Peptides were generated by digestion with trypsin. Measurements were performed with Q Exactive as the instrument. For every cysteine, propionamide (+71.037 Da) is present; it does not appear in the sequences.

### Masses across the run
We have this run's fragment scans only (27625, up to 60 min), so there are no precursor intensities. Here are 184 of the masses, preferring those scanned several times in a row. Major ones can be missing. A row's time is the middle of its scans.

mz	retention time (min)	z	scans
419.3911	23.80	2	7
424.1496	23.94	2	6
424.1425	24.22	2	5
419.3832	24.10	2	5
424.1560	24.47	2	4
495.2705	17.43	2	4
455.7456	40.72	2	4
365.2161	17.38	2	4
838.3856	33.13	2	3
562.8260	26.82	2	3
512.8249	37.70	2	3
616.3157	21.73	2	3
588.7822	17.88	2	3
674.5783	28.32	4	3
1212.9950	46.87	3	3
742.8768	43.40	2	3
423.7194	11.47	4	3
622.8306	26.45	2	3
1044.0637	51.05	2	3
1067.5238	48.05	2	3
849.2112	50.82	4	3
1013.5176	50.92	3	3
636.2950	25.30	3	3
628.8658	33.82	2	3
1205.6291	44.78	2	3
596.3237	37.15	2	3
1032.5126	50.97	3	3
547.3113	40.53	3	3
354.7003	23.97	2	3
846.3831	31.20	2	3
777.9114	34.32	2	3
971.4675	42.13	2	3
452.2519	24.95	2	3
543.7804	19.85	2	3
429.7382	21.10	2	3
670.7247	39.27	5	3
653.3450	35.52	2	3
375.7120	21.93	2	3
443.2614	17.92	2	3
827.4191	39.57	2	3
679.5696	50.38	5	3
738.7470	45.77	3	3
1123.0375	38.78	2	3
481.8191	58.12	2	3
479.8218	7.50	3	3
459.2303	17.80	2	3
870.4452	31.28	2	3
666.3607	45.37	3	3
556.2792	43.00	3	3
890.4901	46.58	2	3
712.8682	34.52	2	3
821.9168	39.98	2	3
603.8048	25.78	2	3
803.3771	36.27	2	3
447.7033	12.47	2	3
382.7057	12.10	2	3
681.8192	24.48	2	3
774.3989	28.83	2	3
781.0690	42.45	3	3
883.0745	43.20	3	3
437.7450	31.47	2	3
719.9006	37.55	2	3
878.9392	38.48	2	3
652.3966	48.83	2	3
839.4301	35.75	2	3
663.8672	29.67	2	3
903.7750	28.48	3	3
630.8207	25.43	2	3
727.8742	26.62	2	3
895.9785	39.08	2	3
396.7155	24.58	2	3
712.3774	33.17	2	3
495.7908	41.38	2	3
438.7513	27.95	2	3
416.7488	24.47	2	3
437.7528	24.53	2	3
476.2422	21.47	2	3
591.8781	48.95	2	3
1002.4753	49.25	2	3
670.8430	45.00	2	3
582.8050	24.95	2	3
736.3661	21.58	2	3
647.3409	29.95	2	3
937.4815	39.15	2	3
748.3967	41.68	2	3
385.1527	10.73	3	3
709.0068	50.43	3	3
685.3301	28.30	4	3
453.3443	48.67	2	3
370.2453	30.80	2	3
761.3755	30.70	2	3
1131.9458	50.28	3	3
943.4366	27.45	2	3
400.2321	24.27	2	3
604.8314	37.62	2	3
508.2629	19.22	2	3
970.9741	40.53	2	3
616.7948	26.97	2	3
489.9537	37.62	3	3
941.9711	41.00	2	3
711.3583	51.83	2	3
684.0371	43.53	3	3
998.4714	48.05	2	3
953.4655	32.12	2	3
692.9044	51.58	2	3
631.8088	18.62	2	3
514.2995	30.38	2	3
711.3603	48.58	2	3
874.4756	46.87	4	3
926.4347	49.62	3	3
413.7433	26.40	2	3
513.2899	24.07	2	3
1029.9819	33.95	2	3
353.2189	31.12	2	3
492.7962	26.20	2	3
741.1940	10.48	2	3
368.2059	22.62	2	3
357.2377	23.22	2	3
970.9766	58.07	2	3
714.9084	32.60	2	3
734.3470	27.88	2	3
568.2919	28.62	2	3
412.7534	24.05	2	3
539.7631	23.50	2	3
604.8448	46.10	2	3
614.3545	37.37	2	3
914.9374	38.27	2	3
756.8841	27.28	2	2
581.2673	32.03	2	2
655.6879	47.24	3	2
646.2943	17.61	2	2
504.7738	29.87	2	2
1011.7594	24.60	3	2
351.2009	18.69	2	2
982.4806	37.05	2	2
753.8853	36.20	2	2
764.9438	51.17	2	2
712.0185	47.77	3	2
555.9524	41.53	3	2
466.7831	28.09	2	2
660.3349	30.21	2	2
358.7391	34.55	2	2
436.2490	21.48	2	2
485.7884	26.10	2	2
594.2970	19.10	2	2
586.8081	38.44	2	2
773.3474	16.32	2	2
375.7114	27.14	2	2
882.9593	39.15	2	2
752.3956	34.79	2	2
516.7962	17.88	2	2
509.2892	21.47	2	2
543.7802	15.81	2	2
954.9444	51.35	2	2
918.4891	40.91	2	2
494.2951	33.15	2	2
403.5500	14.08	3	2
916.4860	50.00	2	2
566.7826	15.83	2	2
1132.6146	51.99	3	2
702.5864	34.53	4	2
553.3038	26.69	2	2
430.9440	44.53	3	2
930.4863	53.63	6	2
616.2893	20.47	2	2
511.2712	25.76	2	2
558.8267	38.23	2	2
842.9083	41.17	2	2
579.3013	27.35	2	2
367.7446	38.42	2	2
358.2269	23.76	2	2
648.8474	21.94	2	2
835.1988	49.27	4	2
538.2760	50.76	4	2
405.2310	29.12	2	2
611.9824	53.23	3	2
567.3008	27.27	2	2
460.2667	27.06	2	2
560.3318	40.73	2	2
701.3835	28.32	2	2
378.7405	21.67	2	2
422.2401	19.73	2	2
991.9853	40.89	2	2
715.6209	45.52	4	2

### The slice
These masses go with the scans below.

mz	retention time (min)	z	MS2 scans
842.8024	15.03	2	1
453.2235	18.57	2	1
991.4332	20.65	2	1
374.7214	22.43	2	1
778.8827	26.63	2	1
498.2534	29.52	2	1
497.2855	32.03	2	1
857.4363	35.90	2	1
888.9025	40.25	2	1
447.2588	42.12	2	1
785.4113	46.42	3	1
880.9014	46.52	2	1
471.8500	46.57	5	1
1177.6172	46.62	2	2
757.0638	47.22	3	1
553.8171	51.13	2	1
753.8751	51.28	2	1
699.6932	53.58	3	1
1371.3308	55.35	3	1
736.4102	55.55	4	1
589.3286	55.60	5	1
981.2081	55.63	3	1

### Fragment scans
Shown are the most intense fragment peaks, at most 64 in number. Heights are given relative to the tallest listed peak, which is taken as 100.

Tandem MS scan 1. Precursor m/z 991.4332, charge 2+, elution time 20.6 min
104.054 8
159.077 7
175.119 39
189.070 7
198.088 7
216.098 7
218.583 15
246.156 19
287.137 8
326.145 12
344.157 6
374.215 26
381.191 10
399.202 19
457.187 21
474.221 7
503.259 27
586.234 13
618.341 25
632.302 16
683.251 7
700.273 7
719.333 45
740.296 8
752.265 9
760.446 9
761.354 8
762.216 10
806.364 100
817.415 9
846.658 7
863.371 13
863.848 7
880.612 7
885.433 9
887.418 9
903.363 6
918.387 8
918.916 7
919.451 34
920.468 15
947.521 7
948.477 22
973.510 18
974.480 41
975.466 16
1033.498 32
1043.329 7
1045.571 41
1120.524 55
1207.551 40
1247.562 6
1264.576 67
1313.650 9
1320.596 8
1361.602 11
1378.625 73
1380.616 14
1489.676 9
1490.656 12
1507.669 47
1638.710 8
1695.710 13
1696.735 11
Shortlist:
1) GAGTGMENGSSNLSSEEQAR (99%)
Assigned peaks:
y1 +R	175.119
y2 +A	246.156
y3 +Q	374.215
y4 +E	503.259
y5 +E	632.302
y6 +S	719.333
y7 +S	806.364
y8 +L	919.451
y9 +N	1033.498
y10 +S	1120.524
y11 +S	1207.551
y12 +G	1264.576
y13 +N	1378.625
y14 +E	1507.669
y15 +M	1638.710
y16 +G	1695.710
b4	287.137
b5 +G	344.157
y12-NH3	1247.562
y13-NH3	1361.602
y14-NH3	1490.656
y18-H2O²⁺	918.387
b5-H2O	326.145
b6-H2O	457.187
b7-H2O	586.234
b8-H2O	700.273
internal GT	159.077
internal GM	189.070
internal GTG-H2O	198.088
internal GTG	216.098
imm M	104.054

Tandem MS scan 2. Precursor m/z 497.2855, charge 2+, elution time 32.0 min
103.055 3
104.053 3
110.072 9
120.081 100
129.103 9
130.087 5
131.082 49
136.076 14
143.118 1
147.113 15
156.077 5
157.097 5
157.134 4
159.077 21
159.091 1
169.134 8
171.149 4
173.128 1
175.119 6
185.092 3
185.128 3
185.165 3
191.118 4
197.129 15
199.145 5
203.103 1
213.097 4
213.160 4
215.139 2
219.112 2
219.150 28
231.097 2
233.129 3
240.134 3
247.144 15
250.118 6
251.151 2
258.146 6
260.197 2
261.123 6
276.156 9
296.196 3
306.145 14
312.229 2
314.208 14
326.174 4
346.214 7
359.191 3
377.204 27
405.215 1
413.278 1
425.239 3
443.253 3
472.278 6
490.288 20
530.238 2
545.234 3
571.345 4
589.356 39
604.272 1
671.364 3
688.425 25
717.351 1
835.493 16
Shortlist:
1) SAFVVLTEK (99%)
Assigned peaks:
y1 +K	147.113
y2 +E	276.156
y3 +T	377.204
y4 +L	490.288
y5 +V	589.356
y6 +V	688.425
y7 +F	835.493
b2 +SA	159.077
b3 +F	306.145
b4 +V	405.215
y1-H2O	129.103
y1-NH3	130.087
y2-H2O	258.146
y3-H2O	359.191
y4-H2O	472.278
y5-H2O	571.345
a2	131.082
internal VV-CO	171.149
internal VL-CO	185.165
internal AF-CO	191.118
internal LT-H2O	197.129
internal VV	199.145
internal TE-CO	203.103
internal VL	213.160
internal LT	215.139
internal AF	219.112
internal FV-CO	219.150
internal TE	231.097
internal FV	247.144
internal VLT-H2O	296.196
internal VVL	312.229
internal VLT	314.208
internal FVV	346.214
internal VVLT	413.278
internal VLTE	443.253
imm F	120.081

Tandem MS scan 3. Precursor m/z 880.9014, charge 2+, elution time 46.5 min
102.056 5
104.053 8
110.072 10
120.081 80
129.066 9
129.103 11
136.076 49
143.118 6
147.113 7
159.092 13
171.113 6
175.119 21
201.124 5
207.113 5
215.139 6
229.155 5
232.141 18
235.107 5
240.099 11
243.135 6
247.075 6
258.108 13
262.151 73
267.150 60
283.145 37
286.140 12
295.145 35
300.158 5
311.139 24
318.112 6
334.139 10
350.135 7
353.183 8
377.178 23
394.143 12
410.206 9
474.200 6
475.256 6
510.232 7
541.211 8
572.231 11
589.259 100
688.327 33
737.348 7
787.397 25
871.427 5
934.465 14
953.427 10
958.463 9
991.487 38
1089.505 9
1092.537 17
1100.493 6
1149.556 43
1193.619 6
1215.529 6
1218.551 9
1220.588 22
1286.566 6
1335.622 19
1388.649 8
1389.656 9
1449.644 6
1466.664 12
Shortlist:
1) FFMDAGTGFVVPDDSR (99%)
Assigned peaks:
y1 +R	175.119
y2 +S	262.151
y3 +D	377.178
y5 +PD	589.259
y6 +V	688.327
y7 +V	787.397
y8 +F	934.465
y9 +G	991.487
y10 +T	1092.537
y11 +G	1149.556
y12 +A	1220.588
y13 +D	1335.622
y14 +M	1466.664
b2 +FF	295.145
b4 +MD	541.211
y4-H2O	474.200
y5-NH3	572.231
y14-NH3	1449.644
a2	267.150
internal AG	129.066
internal MD	247.075
internal MDA	318.112
internal FMD	394.143
imm M	104.053
imm F	120.081

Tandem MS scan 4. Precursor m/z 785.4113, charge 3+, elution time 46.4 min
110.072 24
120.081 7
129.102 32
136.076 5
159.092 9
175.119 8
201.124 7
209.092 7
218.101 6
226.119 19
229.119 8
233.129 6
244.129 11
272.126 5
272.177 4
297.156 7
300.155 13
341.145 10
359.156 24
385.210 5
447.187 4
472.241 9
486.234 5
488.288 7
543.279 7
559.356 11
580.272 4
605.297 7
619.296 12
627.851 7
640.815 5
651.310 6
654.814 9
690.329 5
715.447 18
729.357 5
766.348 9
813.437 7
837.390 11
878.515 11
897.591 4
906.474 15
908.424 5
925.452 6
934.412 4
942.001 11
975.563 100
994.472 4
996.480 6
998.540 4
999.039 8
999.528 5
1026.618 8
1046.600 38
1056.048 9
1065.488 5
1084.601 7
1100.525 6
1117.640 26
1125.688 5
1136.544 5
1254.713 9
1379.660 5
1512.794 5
Shortlist:
1) DKDLAWIEEHAAPYGVALTVR (99%)
Assigned peaks:
y1 +R	175.119
y5	559.356
y7 +GV	715.447
y8 +Y	878.515
y9 +P	975.563
y9²⁺	488.288
y10 +A	1046.600
y11 +A	1117.640
y12²⁺ +H	627.851
y14 +EE	1512.794
y15²⁺ +I	813.437
y16²⁺ +W	906.474
y17²⁺ +A	942.001
y18²⁺ +L	998.540
y19²⁺ +D	1056.048
b2 +DK	244.129
b3 +D	359.156
b4 +L	472.241
b5 +A	543.279
b6 +W	729.357
b9 +IEE	1100.525
b10²⁺ +H	619.296
b11²⁺ +A	654.814
b12 +A	1379.660
b12²⁺	690.329
b2-H2O	226.119
b3-H2O	341.145
b17-NH3²⁺	925.452
internal TV	201.124
internal DL	229.119
internal DLA	300.155
internal DLAW	486.234
imm H	110.072
imm Y	136.076
imm W	159.092
y18²⁺ iso1	999.039

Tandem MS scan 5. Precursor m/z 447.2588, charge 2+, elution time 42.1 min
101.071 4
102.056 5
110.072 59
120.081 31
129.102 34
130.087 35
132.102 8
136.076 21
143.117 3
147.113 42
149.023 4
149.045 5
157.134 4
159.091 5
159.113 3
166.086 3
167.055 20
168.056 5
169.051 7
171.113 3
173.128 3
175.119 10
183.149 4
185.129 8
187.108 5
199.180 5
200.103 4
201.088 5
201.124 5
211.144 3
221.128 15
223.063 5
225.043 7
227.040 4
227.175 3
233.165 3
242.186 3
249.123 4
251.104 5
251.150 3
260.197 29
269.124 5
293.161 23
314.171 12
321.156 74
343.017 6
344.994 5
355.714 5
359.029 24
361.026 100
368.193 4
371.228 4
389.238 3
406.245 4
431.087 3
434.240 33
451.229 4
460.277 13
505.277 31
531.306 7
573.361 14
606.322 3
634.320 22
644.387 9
Shortlist: no reliable match

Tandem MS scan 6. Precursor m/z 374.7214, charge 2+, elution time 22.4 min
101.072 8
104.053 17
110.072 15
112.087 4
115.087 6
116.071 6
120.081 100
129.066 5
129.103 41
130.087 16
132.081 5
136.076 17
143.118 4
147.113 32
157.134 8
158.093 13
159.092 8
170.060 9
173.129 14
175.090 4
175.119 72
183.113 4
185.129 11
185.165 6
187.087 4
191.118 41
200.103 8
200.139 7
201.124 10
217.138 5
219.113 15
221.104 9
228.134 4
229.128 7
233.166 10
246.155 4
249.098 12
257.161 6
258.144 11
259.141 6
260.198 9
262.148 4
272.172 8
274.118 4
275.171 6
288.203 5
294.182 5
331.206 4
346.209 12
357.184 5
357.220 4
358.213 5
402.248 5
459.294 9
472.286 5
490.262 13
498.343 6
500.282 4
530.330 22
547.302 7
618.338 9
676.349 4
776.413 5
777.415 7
Shortlist:
1) AFALAQK (98%)
Assigned peaks:
y1 +K	147.113
y2 +Q	275.171
y3 +A	346.209
y4 +L	459.294
y5 +A	530.330
b2 +AF	219.113
y1-H2O	129.103
y1-NH3	130.087
y2-H2O	257.161
y2-NH3	258.144
a2	191.118
imm Q	101.072
imm F	120.081

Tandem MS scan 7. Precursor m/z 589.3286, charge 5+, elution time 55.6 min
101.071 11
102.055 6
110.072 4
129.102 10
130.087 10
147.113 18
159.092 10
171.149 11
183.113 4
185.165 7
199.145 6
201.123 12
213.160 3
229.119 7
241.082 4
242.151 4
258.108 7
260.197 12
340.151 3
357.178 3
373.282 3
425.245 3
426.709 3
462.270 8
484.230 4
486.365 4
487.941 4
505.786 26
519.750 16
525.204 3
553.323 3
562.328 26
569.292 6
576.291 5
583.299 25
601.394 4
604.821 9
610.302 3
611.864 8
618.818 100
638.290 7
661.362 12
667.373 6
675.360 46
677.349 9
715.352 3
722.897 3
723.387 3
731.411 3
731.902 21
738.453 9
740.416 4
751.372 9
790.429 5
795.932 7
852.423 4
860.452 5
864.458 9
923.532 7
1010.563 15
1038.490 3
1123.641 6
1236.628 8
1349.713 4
Shortlist:
1) VVWHNRPFEAIIQEVLSGQHDLLLK with an M+1 precursor (99%)
Assigned peaks:
y1 +K	147.113
y2 +L	260.197
y3 +L	373.282
y4 +L	486.365
y5 +D	601.394
y6 +H	738.453
y8 +GQ	923.532
y8²⁺	462.270
y9 +S	1010.563
y9²⁺	505.786
y10 +L	1123.641
y10²⁺	562.328
y11²⁺ +V	611.864
y13²⁺ +QE	740.416
b2 +VV	199.145
b9²⁺	583.299
b10 +A	1236.628
b10²⁺	618.818
b11 +I	1349.713
b11²⁺	675.360
b12²⁺ +I	731.902
b13²⁺ +Q	795.932
b14²⁺ +E	860.452
y1-H2O	129.102
y1-NH3	130.087
y7-NH3²⁺	425.245
y10-H2O²⁺	553.323
y12-H2O²⁺	667.373
y13-H2O²⁺	731.411
b10-NH3²⁺	610.302
b12-H2O²⁺	722.897
b12-NH3²⁺	723.387
a2	171.149
internal LS-H2O	183.113
internal VL-CO	185.165
internal LS	201.123
internal VL	213.160
internal EV	229.119
internal IQ	242.151
internal QE	258.108
internal QEV	357.178
imm Q	101.071
imm E	102.055
imm H	110.072
imm W	159.092

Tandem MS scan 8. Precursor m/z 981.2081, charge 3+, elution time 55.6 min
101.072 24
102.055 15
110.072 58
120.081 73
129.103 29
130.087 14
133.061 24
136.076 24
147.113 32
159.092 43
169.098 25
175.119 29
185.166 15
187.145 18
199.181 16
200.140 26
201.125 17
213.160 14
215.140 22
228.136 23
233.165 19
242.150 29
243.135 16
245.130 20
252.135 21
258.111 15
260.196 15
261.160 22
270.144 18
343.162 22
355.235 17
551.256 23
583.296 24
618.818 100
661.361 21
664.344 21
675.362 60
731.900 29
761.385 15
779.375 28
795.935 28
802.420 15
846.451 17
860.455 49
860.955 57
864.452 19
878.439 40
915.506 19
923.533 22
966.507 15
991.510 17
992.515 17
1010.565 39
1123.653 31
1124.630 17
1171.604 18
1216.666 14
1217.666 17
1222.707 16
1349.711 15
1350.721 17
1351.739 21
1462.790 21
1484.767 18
Shortlist:
1) VVWHNRPFEAIIQEVLSGQHDLLLK (99%)
Assigned peaks:
y1 +K	147.113
y2 +L	260.196
y3²⁺ +L	187.145
y8	923.533
y9 +S	1010.565
y10 +L	1123.653
y11 +V	1222.707
y12 +E	1351.739
b9²⁺	583.296
b10²⁺ +A	618.818
b11 +I	1349.711
b11²⁺	675.362
b12 +I	1462.790
b12²⁺	731.900
b13²⁺ +Q	795.935
b14²⁺ +E	860.455
y1-H2O	129.103
y1-NH3	130.087
internal VL-CO	185.166
internal LS	201.125
internal VL	213.160
internal IQ	242.150
internal PF	245.130
internal QE	258.111
internal IIQ	355.235
imm Q	101.072
imm E	102.055
imm H	110.072
imm F	120.081
imm W	159.092
b14²⁺ iso1	860.955
b11 iso1	1350.721

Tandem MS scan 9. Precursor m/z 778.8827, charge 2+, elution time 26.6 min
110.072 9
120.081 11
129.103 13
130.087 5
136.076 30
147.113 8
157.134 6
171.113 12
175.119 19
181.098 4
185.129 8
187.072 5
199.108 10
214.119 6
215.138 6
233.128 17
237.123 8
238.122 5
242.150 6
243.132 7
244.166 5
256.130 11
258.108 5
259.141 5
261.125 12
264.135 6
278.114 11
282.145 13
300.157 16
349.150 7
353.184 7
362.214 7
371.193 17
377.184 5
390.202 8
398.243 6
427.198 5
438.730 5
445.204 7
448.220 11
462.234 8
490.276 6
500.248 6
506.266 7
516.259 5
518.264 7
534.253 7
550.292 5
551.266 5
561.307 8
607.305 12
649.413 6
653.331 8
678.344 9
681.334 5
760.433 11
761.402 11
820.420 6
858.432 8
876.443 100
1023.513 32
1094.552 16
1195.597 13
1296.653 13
Shortlist:
1) YPTTAFPTAGSTSGAK (99%)
Assigned peaks:
y1 +K	147.113
y6	550.292
y7 +G	607.305
y8 +A	678.344
y9²⁺ +T	390.202
y10 +P	876.443
y10²⁺	438.730
y11 +F	1023.513
y12 +A	1094.552
y13 +T	1195.597
y14 +T	1296.653
b2 +YP	261.125
b5 +TTA	534.253
b6 +F	681.334
y1-H2O	129.103
y1-NH3	130.087
y10-H2O	858.432
b4-H2O	445.204
a2	233.128
a5	506.266
a6	653.331
internal PT-CO	171.113
internal PT-H2O	181.098
internal PT	199.108
internal PTT-H2O	282.145
internal PTT	300.157
internal PTTA	371.193
internal PTTAF	518.264
imm F	120.081
imm Y	136.076

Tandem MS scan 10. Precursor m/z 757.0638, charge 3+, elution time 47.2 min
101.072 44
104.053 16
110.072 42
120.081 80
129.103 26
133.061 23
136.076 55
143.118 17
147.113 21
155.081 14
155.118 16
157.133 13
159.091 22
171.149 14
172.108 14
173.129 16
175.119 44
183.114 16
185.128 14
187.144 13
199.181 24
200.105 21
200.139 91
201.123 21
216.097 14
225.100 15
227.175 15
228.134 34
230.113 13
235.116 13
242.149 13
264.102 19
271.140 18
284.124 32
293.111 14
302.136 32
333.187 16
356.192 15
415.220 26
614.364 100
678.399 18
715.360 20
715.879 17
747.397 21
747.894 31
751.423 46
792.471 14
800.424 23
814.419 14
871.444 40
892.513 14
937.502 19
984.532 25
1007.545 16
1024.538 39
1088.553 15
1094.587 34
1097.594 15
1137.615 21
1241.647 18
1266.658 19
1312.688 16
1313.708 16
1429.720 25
Shortlist:
1) NLQNSLGIYELSWHPTLQR (99%)
Assigned peaks:
y1 +R	175.119
y5	614.364
y6 +H	751.423
y7 +W	937.502
y8 +S	1024.538
y9 +L	1137.615
y10 +E	1266.658
y11 +Y	1429.720
y11²⁺	715.360
y13²⁺ +GI	800.424
b2 +NL	228.134
b3 +Q	356.192
a2	200.139
imm Q	101.072
imm H	110.072
imm Y	136.076
imm W	159.091
Probably co-isolated: QAAFSDTIFVVGTR, charge 2, m/z 756.41; its peaks: b2 200.105, b3 271.140, y3 333.187, y10 1094.587, y11 1241.647, y12 1312.688

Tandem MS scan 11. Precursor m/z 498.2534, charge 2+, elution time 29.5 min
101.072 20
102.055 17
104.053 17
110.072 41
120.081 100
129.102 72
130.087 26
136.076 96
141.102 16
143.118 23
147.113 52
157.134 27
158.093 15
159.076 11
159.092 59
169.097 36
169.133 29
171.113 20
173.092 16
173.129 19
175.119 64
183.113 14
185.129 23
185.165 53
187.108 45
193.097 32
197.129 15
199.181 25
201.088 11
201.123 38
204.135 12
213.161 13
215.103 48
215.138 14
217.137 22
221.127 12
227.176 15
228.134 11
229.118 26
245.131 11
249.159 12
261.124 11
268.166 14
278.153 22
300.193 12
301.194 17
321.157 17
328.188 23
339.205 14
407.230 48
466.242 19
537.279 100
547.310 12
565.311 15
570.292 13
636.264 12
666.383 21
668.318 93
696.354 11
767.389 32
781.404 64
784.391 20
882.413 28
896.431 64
Shortlist:
1) IDAMYNLR (85%)
2) other (15%)
Assigned peaks:
y1 +R	175.119
y4 +YNL	565.311
y5 +M	696.354
y6 +A	767.389
y7 +D	882.413
b2 +ID	229.118
y1-NH3	158.093
a2	201.123
imm M	104.053
imm Y	136.076

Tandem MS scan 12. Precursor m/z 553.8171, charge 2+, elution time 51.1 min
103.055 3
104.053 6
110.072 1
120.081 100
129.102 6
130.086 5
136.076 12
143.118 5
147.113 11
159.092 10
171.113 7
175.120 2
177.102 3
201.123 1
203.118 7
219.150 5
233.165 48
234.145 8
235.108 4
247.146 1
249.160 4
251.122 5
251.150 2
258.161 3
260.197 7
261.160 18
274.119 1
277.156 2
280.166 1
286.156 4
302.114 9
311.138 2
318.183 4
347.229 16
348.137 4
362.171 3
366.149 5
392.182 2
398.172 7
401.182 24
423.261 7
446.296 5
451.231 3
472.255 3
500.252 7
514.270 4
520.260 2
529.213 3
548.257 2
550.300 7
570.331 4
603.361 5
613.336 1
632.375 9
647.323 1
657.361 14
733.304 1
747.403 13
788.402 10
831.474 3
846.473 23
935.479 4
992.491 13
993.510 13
Shortlist:
1) LFVDWVLSK (99%)
Assigned peaks:
y1 +K	147.113
y2 +S	234.145
y3 +L	347.229
y4 +V	446.296
y5 +W	632.375
y6 +D	747.403
y7 +V	846.473
b2 +LF	261.160
y1-H2O	129.102
y1-NH3	130.086
a2	233.165
internal LS	201.123
internal FV-CO	219.150
internal FV	247.146
internal WV-CO	258.161
internal DW-CO	274.119
internal WV	286.156
internal DW	302.114
internal FVD	362.171
internal VDW	401.182
internal VDWV	500.252
internal DWVL	514.270
imm F	120.081
imm W	159.092
Probably co-isolated: LGFMSFYIK, charge 2, m/z 553.29; its peaks: b2 171.113, y2 260.197, b3 318.183, y3 423.261, y4 570.331, y5 657.361, y6 788.402, y8 992.491

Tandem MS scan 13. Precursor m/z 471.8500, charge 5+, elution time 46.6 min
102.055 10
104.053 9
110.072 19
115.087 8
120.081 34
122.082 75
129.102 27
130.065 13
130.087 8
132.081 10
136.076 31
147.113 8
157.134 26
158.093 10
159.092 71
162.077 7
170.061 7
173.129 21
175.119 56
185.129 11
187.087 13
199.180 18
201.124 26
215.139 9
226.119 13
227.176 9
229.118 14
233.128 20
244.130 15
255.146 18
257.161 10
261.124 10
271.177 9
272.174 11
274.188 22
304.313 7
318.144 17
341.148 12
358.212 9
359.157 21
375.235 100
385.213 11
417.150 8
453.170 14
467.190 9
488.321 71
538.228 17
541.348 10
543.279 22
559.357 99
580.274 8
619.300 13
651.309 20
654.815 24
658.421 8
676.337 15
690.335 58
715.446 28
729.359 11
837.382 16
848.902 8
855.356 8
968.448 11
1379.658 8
Shortlist:
1) DKDLAWIEEHAAPYGVALTVR with an M+1 precursor (99%)
Assigned peaks:
y1 +R	175.119
y2 +V	274.188
y3 +T	375.235
y4 +L	488.321
y5 +A	559.357
y6 +V	658.421
y7 +G	715.446
b2 +DK	244.130
b3 +D	359.157
b5 +LA	543.279
b6 +W	729.359
b10²⁺	619.300
b11²⁺ +A	654.815
b12 +A	1379.658
b12²⁺	690.335
b15²⁺ +PYG	848.902
y1-NH3	158.093
y2-NH3	257.161
y3-NH3	358.212
y5-H2O	541.348
y5-H2O²⁺	271.177
b2-H2O	226.119
b3-H2O	341.148
internal LA-CO	157.134
internal TV-CO	173.129
internal LA	185.129
internal TV	201.124
internal LT	215.139
internal DL	229.118
internal PY-CO	233.128
internal PY	261.124
internal PYG	318.144
internal EEHA	467.190
imm E	102.055
imm H	110.072
imm Y	136.076
imm W	159.092

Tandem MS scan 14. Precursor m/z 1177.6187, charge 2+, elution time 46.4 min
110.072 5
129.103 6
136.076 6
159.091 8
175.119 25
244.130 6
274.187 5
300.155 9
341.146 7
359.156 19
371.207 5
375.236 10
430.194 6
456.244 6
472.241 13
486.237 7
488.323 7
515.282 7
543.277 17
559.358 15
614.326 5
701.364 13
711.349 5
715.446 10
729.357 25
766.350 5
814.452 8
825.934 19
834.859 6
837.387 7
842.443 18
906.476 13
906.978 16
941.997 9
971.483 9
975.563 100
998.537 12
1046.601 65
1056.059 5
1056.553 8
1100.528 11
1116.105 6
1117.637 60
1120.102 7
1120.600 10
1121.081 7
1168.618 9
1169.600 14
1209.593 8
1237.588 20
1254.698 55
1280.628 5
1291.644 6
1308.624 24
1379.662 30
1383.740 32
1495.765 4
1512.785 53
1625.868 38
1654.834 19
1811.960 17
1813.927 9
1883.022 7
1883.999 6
Same neutral mass as scan 4, at another charge and at about the same time. The peaks in common include scan 4's y9, y10, y11, y14, y16²⁺, y17²⁺, y18²⁺ and y19²⁺.
Shortlist:
1) DKDLAWIEEHAAPYGVALTVR (99%)
Assigned peaks:
y1 +R	175.119
y2 +V	274.187
y3 +T	375.236
y4 +L	488.323
y5 +A	559.358
y7 +GV	715.446
y9 +PY	975.563
y10 +A	1046.601
y11 +A	1117.637
y12 +H	1254.698
y13 +E	1383.740
y14 +E	1512.785
y15 +I	1625.868
y16 +W	1811.960
y16²⁺	906.476
y17²⁺ +A	941.997
y18²⁺ +L	998.537
y19²⁺ +D	1056.059
y20²⁺ +K	1120.102
b2 +DK	244.130
b3 +D	359.156
b4 +L	472.241
b5 +A	543.277
b6 +W	729.357
b7 +I	842.443
b8 +E	971.483
b9 +E	1100.528
b10 +H	1237.588
b11 +A	1308.624
b12 +A	1379.662
y14-NH3	1495.765
b3-H2O	341.146
b6-H2O	711.349
a5	515.282
a6	701.364
a7	814.452
a10	1209.593
a11	1280.628
prec-H2O²⁺	1168.618
internal DLA	300.155
internal LAW	371.207
internal DLAW	486.237
imm H	110.072
imm Y	136.076
imm W	159.091
y16²⁺ iso1	906.978
y19²⁺ iso1	1056.553
y20²⁺ iso1	1120.600

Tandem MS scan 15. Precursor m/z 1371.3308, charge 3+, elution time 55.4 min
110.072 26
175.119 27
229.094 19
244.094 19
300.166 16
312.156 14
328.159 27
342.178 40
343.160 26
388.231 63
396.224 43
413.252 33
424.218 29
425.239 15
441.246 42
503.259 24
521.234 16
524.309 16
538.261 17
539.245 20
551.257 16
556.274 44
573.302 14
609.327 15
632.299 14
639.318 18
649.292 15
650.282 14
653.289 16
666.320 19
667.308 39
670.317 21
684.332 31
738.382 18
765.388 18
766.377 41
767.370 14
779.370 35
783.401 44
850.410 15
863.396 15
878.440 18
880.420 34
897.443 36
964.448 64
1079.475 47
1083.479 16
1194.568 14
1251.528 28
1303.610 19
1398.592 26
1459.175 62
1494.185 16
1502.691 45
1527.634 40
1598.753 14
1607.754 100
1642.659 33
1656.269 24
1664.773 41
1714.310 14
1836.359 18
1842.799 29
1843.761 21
Shortlist:
1) LGGNVDQVNPLSPVDLVIDHSVTVDEFGDDNAFEDNVR with an M+1 precursor (99%)
Assigned peaks:
y1 +R	175.119
y3 +NV	388.231
y4 +D	503.259
y5 +E	632.299
y6 +F	779.370
y7 +A	850.410
y8 +N	964.448
y9 +D	1079.475
y11 +GD	1251.528
y12 +F	1398.592
y13 +E	1527.634
y14 +D	1642.659
y16 +TV	1842.799
y19²⁺ +HSV	1083.479
y23²⁺	1303.610
y26²⁺ +PVD	1459.175
y27²⁺ +S	1502.691
y29²⁺ +PL	1607.754
y30²⁺ +N	1664.773
y31²⁺ +V	1714.310
b4	342.178
b5 +V	441.246
b6 +D	556.274
b7 +Q	684.332
b8 +V	783.401
b9 +N	897.443
y27-NH3²⁺	1494.185
y29-H2O²⁺	1598.753
y30-NH3²⁺	1656.269
b5-NH3	424.218
b6-H2O	538.261
b6-NH3	539.245
b7-H2O	666.320
b7-NH3	667.308
b8-H2O	765.388
b8-NH3	766.377
b9-NH3	880.420
a5	413.252
internal GGN	229.094
internal DQ	244.094
internal PVD	312.156
internal GGNV	328.159
internal VDQ	343.160
internal PVDL	425.239
internal PVDLV	524.309
internal PLSPVD	609.327
imm H	110.072

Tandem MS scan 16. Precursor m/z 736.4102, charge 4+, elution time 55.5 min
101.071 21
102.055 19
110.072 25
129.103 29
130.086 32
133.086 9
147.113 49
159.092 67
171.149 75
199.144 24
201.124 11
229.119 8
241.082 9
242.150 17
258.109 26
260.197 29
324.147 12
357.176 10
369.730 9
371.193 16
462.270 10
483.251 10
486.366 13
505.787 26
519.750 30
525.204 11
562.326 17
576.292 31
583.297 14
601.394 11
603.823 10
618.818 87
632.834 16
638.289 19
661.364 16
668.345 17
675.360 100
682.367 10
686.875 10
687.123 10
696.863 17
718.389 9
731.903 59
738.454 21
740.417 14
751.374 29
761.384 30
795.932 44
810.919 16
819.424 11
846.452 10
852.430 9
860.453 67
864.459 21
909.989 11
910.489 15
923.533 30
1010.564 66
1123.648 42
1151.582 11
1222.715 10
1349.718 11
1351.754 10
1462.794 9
Shortlist:
1) VVWHNRPFEAIIQEVLSGQHDLLLK with an M+1 precursor (99%)
Assigned peaks:
y1 +K	147.113
y2 +L	260.197
y4 +LL	486.366
y5 +D	601.394
y6 +H	738.454
y6²⁺	369.730
y8 +GQ	923.533
y8²⁺	462.270
y9 +S	1010.564
y9²⁺	505.787
y10 +L	1123.648
y10²⁺	562.326
y11 +V	1222.715
y12 +E	1351.754
y13²⁺ +Q	740.417
b2 +VV	199.144
b9²⁺	583.297
b10²⁺ +A	618.818
b11 +I	1349.718
b11²⁺	675.360
b12 +I	1462.794
b12²⁺	731.903
b13²⁺ +Q	795.932
b14²⁺ +E	860.453
b15²⁺ +V	909.989
b21³⁺	819.424
y1-H2O	129.103
y1-NH3	130.086
a2	171.149
internal LS	201.124
internal EV	229.119
internal IQ	242.150
internal QE	258.109
internal WH	324.147
internal QEV	357.176
internal IQE	371.193
imm Q	101.071
imm E	102.055
imm H	110.072
imm W	159.092
b15²⁺ iso1	910.489

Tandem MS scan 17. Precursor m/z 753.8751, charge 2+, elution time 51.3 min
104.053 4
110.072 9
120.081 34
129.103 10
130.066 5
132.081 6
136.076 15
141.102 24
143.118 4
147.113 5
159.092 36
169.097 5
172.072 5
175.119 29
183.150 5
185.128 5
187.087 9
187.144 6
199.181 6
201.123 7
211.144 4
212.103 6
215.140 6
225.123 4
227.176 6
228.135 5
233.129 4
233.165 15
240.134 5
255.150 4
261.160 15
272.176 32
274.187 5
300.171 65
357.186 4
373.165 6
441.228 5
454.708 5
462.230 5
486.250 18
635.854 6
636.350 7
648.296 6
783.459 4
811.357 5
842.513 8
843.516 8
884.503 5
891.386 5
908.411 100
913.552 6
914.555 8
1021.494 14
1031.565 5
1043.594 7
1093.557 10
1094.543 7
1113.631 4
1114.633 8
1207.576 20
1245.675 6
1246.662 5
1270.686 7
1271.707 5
Shortlist:
1) LWWIPYGETADR (99%)
Assigned peaks:
y1 +R	175.119
y4 +TAD	462.230
y6 +GE	648.296
y7 +Y	811.357
y8 +P	908.411
y8²⁺	454.708
y9 +I	1021.494
y10 +W	1207.576
b2 +LW	300.171
b3 +W	486.250
y8-NH3	891.386
a2	272.176
internal IP-CO	183.150
internal IP	211.144
internal WW	373.165
imm Y	136.076
imm W	159.092
Probably co-isolated: FLMAEAGVLVAEVR, charge 2, m/z 752.91; its peaks: b2 261.160, y2 274.187, y8 842.513, y9 913.552, b10 1031.565, y11 1113.631

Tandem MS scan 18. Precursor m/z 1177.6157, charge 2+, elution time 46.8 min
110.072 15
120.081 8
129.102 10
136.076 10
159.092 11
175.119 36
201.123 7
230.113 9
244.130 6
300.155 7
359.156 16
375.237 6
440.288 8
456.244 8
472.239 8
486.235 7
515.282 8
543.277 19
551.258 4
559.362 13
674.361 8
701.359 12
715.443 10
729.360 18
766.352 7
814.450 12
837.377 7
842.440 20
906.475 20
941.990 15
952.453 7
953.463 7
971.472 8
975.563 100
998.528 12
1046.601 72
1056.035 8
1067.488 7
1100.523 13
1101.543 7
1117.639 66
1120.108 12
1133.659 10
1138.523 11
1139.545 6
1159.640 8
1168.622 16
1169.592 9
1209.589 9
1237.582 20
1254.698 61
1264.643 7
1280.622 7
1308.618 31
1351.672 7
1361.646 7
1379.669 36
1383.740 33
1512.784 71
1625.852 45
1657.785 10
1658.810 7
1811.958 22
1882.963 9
Same neutral mass as scan 4, at another charge and at about the same time. Shared peaks include that scan's y9, y10, y11, y14, y16²⁺, y17²⁺, y18²⁺ and y19²⁺.
Shortlist:
1) DKDLAWIEEHAAPYGVALTVR (99%)
Assigned peaks:
y1 +R	175.119
y3 +TV	375.237
y5 +AL	559.362
y7 +GV	715.443
y9 +PY	975.563
y10 +A	1046.601
y11 +A	1117.639
y12 +H	1254.698
y13 +E	1383.740
y14 +E	1512.784
y15 +I	1625.852
y16 +W	1811.958
y16²⁺	906.475
y17 +A	1882.963
y17²⁺	941.990
y18²⁺ +L	998.528
y19²⁺ +D	1056.035
y20²⁺ +K	1120.108
b2 +DK	244.130
b3 +D	359.156
b4 +L	472.239
b5 +A	543.277
b6 +W	729.360
b7 +I	842.440
b8 +E	971.472
b9 +E	1100.523
b10 +H	1237.582
b11 +A	1308.618
b12 +A	1379.669
y10-NH3²⁺	515.282
b8-H2O	953.463
b12-H2O	1361.646
a6	701.359
a7	814.450
a10	1209.589
a11	1280.622
prec-H2O²⁺	1168.622
internal TV	201.123
internal DLA	300.155
internal DLAW	486.235
imm H	110.072
imm Y	136.076
imm W	159.092

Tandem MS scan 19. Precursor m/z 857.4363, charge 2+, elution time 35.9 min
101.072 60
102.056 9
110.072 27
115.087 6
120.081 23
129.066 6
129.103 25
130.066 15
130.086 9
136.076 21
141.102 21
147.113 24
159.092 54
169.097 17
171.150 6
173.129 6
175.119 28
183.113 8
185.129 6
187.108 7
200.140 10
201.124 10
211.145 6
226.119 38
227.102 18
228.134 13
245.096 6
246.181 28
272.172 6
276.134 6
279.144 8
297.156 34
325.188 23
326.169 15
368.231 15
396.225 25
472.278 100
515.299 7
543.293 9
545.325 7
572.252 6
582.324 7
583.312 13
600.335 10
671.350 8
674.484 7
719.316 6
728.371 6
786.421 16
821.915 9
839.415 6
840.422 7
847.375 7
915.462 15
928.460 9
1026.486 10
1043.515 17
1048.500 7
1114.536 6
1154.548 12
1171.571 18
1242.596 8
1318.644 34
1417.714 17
Shortlist:
1) APQVFQQEWQPEVK (99%)
Assigned peaks:
y1 +K	147.113
y2 +V	246.181
y4 +PE	472.278
y5 +Q	600.335
y6 +W	786.421
y7 +E	915.462
y8 +Q	1043.515
y9 +Q	1171.571
y10 +F	1318.644
y11 +V	1417.714
y13²⁺ +PQ	821.915
b2 +AP	169.097
b3 +Q	297.156
b4 +V	396.225
b5 +F	543.293
b6 +Q	671.350
b8 +QE	928.460
b9 +W	1114.536
b10 +Q	1242.596
y1-H2O	129.103
y1-NH3	130.086
y5-H2O	582.324
y5-NH3	583.312
y8-NH3	1026.486
y9-NH3	1154.548
b3-H2O	279.144
a2	141.102
a4	368.231
a5	515.299
internal QV-CO	200.140
internal PQ	226.119
internal PE	227.102
internal QV	228.134
internal FQ	276.134
internal PQV	325.188
internal PEV	326.169
internal QQEW	572.252
internal PQVFQQ	728.371
imm Q	101.072
imm E	102.056
imm F	120.081
imm W	159.092

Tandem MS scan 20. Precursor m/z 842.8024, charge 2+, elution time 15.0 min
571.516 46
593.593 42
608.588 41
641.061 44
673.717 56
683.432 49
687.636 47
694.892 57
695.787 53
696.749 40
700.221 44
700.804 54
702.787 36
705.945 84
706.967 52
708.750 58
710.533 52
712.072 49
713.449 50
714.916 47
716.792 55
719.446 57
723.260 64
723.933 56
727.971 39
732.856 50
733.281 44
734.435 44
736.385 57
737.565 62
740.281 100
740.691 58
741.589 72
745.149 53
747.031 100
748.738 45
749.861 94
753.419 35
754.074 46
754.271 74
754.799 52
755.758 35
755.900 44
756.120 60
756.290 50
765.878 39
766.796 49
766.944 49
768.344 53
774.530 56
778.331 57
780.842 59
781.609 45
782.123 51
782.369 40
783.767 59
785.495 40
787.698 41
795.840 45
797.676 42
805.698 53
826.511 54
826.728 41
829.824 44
Shortlist: unknown

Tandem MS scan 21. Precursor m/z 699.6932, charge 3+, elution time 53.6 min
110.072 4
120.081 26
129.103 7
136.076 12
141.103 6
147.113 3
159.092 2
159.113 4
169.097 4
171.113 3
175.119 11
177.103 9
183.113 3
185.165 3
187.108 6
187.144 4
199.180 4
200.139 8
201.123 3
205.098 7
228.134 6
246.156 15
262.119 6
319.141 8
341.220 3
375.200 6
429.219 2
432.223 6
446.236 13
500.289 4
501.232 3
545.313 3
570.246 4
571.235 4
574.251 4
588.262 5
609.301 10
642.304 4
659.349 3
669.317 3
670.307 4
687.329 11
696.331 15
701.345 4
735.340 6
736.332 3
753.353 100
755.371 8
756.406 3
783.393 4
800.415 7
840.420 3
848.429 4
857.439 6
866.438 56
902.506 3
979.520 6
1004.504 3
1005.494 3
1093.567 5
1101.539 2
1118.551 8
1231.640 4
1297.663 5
Shortlist:
1) VSSGENLIGFNILGSYAEAR (99%)
Assigned peaks:
y1 +R	175.119
y2 +A	246.156
y3 +E	375.200
y4 +A	446.236
y5 +Y	609.301
y6 +S	696.331
y7 +G	753.353
y8 +L	866.438
y9 +I	979.520
y10 +N	1093.567
y12 +GF	1297.663
b2 +VS	187.108
b6	574.251
b7 +L	687.329
b8 +I	800.415
b9 +G	857.439
b10 +F	1004.504
b11 +N	1118.551
b12 +I	1231.640
y7-H2O	735.340
y7-NH3	736.332
y8-H2O	848.429
b2-H2O	169.097
b7-H2O	669.317
b7-NH3	670.307
b8-NH3	783.393
a2	159.113
internal IG	171.113
internal GF-CO	177.103
internal NL-CO	200.139
internal GF	205.098
internal NL	228.134
internal FN	262.119
internal GFN	319.141
internal NLI	341.220
internal IGFN	432.223
imm F	120.081
imm Y	136.076

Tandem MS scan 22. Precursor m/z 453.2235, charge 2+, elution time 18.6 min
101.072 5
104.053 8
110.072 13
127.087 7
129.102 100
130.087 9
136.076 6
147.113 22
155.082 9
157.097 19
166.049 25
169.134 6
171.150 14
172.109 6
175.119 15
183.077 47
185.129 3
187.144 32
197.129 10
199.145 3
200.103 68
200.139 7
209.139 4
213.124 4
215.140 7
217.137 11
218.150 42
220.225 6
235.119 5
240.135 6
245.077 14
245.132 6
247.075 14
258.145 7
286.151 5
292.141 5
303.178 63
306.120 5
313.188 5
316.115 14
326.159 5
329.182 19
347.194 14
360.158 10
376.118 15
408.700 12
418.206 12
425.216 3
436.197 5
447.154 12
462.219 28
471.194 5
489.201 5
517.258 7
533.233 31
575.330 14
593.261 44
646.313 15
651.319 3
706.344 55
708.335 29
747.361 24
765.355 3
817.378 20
Shortlist:
1) AQIMDEAK (99%)
Assigned peaks:
y1 +K	147.113
y2 +A	218.150
y3 +E	347.194
y4 +D	462.219
y5 +M	593.261
y6 +I	706.344
b2 +AQ	200.103
b3 +I	313.188
y1-H2O	129.102
y1-NH3	130.087
y2-H2O	200.139
y3-H2O	329.182
y7-NH3	817.378
y7-H2O²⁺	408.700
b2-NH3	183.077
a2	172.109
internal DEA	316.115
internal IMD	360.158
internal MDE	376.118
internal MDEA	447.154
internal IMDE	489.201
imm Q	101.072
imm M	104.053

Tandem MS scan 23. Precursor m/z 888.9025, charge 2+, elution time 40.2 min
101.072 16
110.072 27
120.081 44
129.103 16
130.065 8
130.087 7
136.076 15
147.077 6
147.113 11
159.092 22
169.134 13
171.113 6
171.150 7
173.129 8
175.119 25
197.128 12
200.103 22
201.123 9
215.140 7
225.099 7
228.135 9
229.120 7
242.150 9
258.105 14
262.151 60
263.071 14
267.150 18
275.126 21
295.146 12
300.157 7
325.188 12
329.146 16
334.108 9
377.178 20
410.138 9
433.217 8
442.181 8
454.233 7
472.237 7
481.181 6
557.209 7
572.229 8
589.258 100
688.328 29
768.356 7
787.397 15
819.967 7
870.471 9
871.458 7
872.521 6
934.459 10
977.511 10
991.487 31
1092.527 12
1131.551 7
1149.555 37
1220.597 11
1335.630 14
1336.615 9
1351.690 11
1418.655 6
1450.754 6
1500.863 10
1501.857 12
Compared with scan 3, this peptide measures about 16.00 Da heavier. Recurring here: scan 3's y6, y7, y8, y9, y10, y11, y12 and y13. Moved by the same mass: that scan's b4 to 557.209.
Shortlist:
1) FFM[Oxidation]DAGTGFVVPDDSR (99%)
Assigned peaks:
y1 +R	175.119
y2 +S	262.151
y3 +D	377.178
y5 +PD	589.258
y6 +V	688.328
y7 +V	787.397
y8 +F	934.459
y9 +G	991.487
y10 +T	1092.527
y11 +G	1149.555
y12 +A	1220.597
y13 +D	1335.630
b2 +FF	295.146
b3 +M[Oxidation]	442.181
b4 +D	557.209
y5-NH3	572.229
y11-H2O	1131.551
y14-CH4SO	1418.655
b13-CH4SO	1336.615
a2	267.150
internal VP-CO	169.134
internal VP	197.128
internal M[Oxidation]D	263.071
internal M[Oxidation]DA	334.108
internal FM[Oxidation]D	410.138
imm F	120.081

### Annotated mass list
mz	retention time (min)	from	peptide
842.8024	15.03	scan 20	unlabelled
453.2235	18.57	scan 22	AQIMDEAK
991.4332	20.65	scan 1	GAGTGMENGSSNLSSEEQAR
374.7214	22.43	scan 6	AFALAQK
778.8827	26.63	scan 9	YPTTAFPTAGSTSGAK
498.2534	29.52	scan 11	IDAMYNLR
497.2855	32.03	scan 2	SAFVVLTEK
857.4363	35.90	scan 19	APQVFQQEWQPEVK
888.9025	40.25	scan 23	FFM[Oxidation]DAGTGFVVPDDSR
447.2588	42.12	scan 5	unlabelled
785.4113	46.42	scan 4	DKDLAWIEEHAAPYGVALTVR
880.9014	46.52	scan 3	FFMDAGTGFVVPDDSR
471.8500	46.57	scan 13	DKDLAWIEEHAAPYGVALTVR with an M+1 precursor
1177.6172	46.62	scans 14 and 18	DKDLAWIEEHAAPYGVALTVR
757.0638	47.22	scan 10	NLQNSLGIYELSWHPTLQR
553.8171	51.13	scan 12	LFVDWVLSK
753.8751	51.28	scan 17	LWWIPYGETADR
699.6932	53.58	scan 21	VSSGENLIGFNILGSYAEAR
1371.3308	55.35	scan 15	LGGNVDQVNPLSPVDLVIDHSVTVDEFGDDNAFEDNVR with an M+1 precursor
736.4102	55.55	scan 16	VVWHNRPFEAIIQEVLSGQHDLLLK with an M+1 precursor
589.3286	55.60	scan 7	VVWHNRPFEAIIQEVLSGQHDLLLK with an M+1 precursor
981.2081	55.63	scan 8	VVWHNRPFEAIIQEVLSGQHDLLLK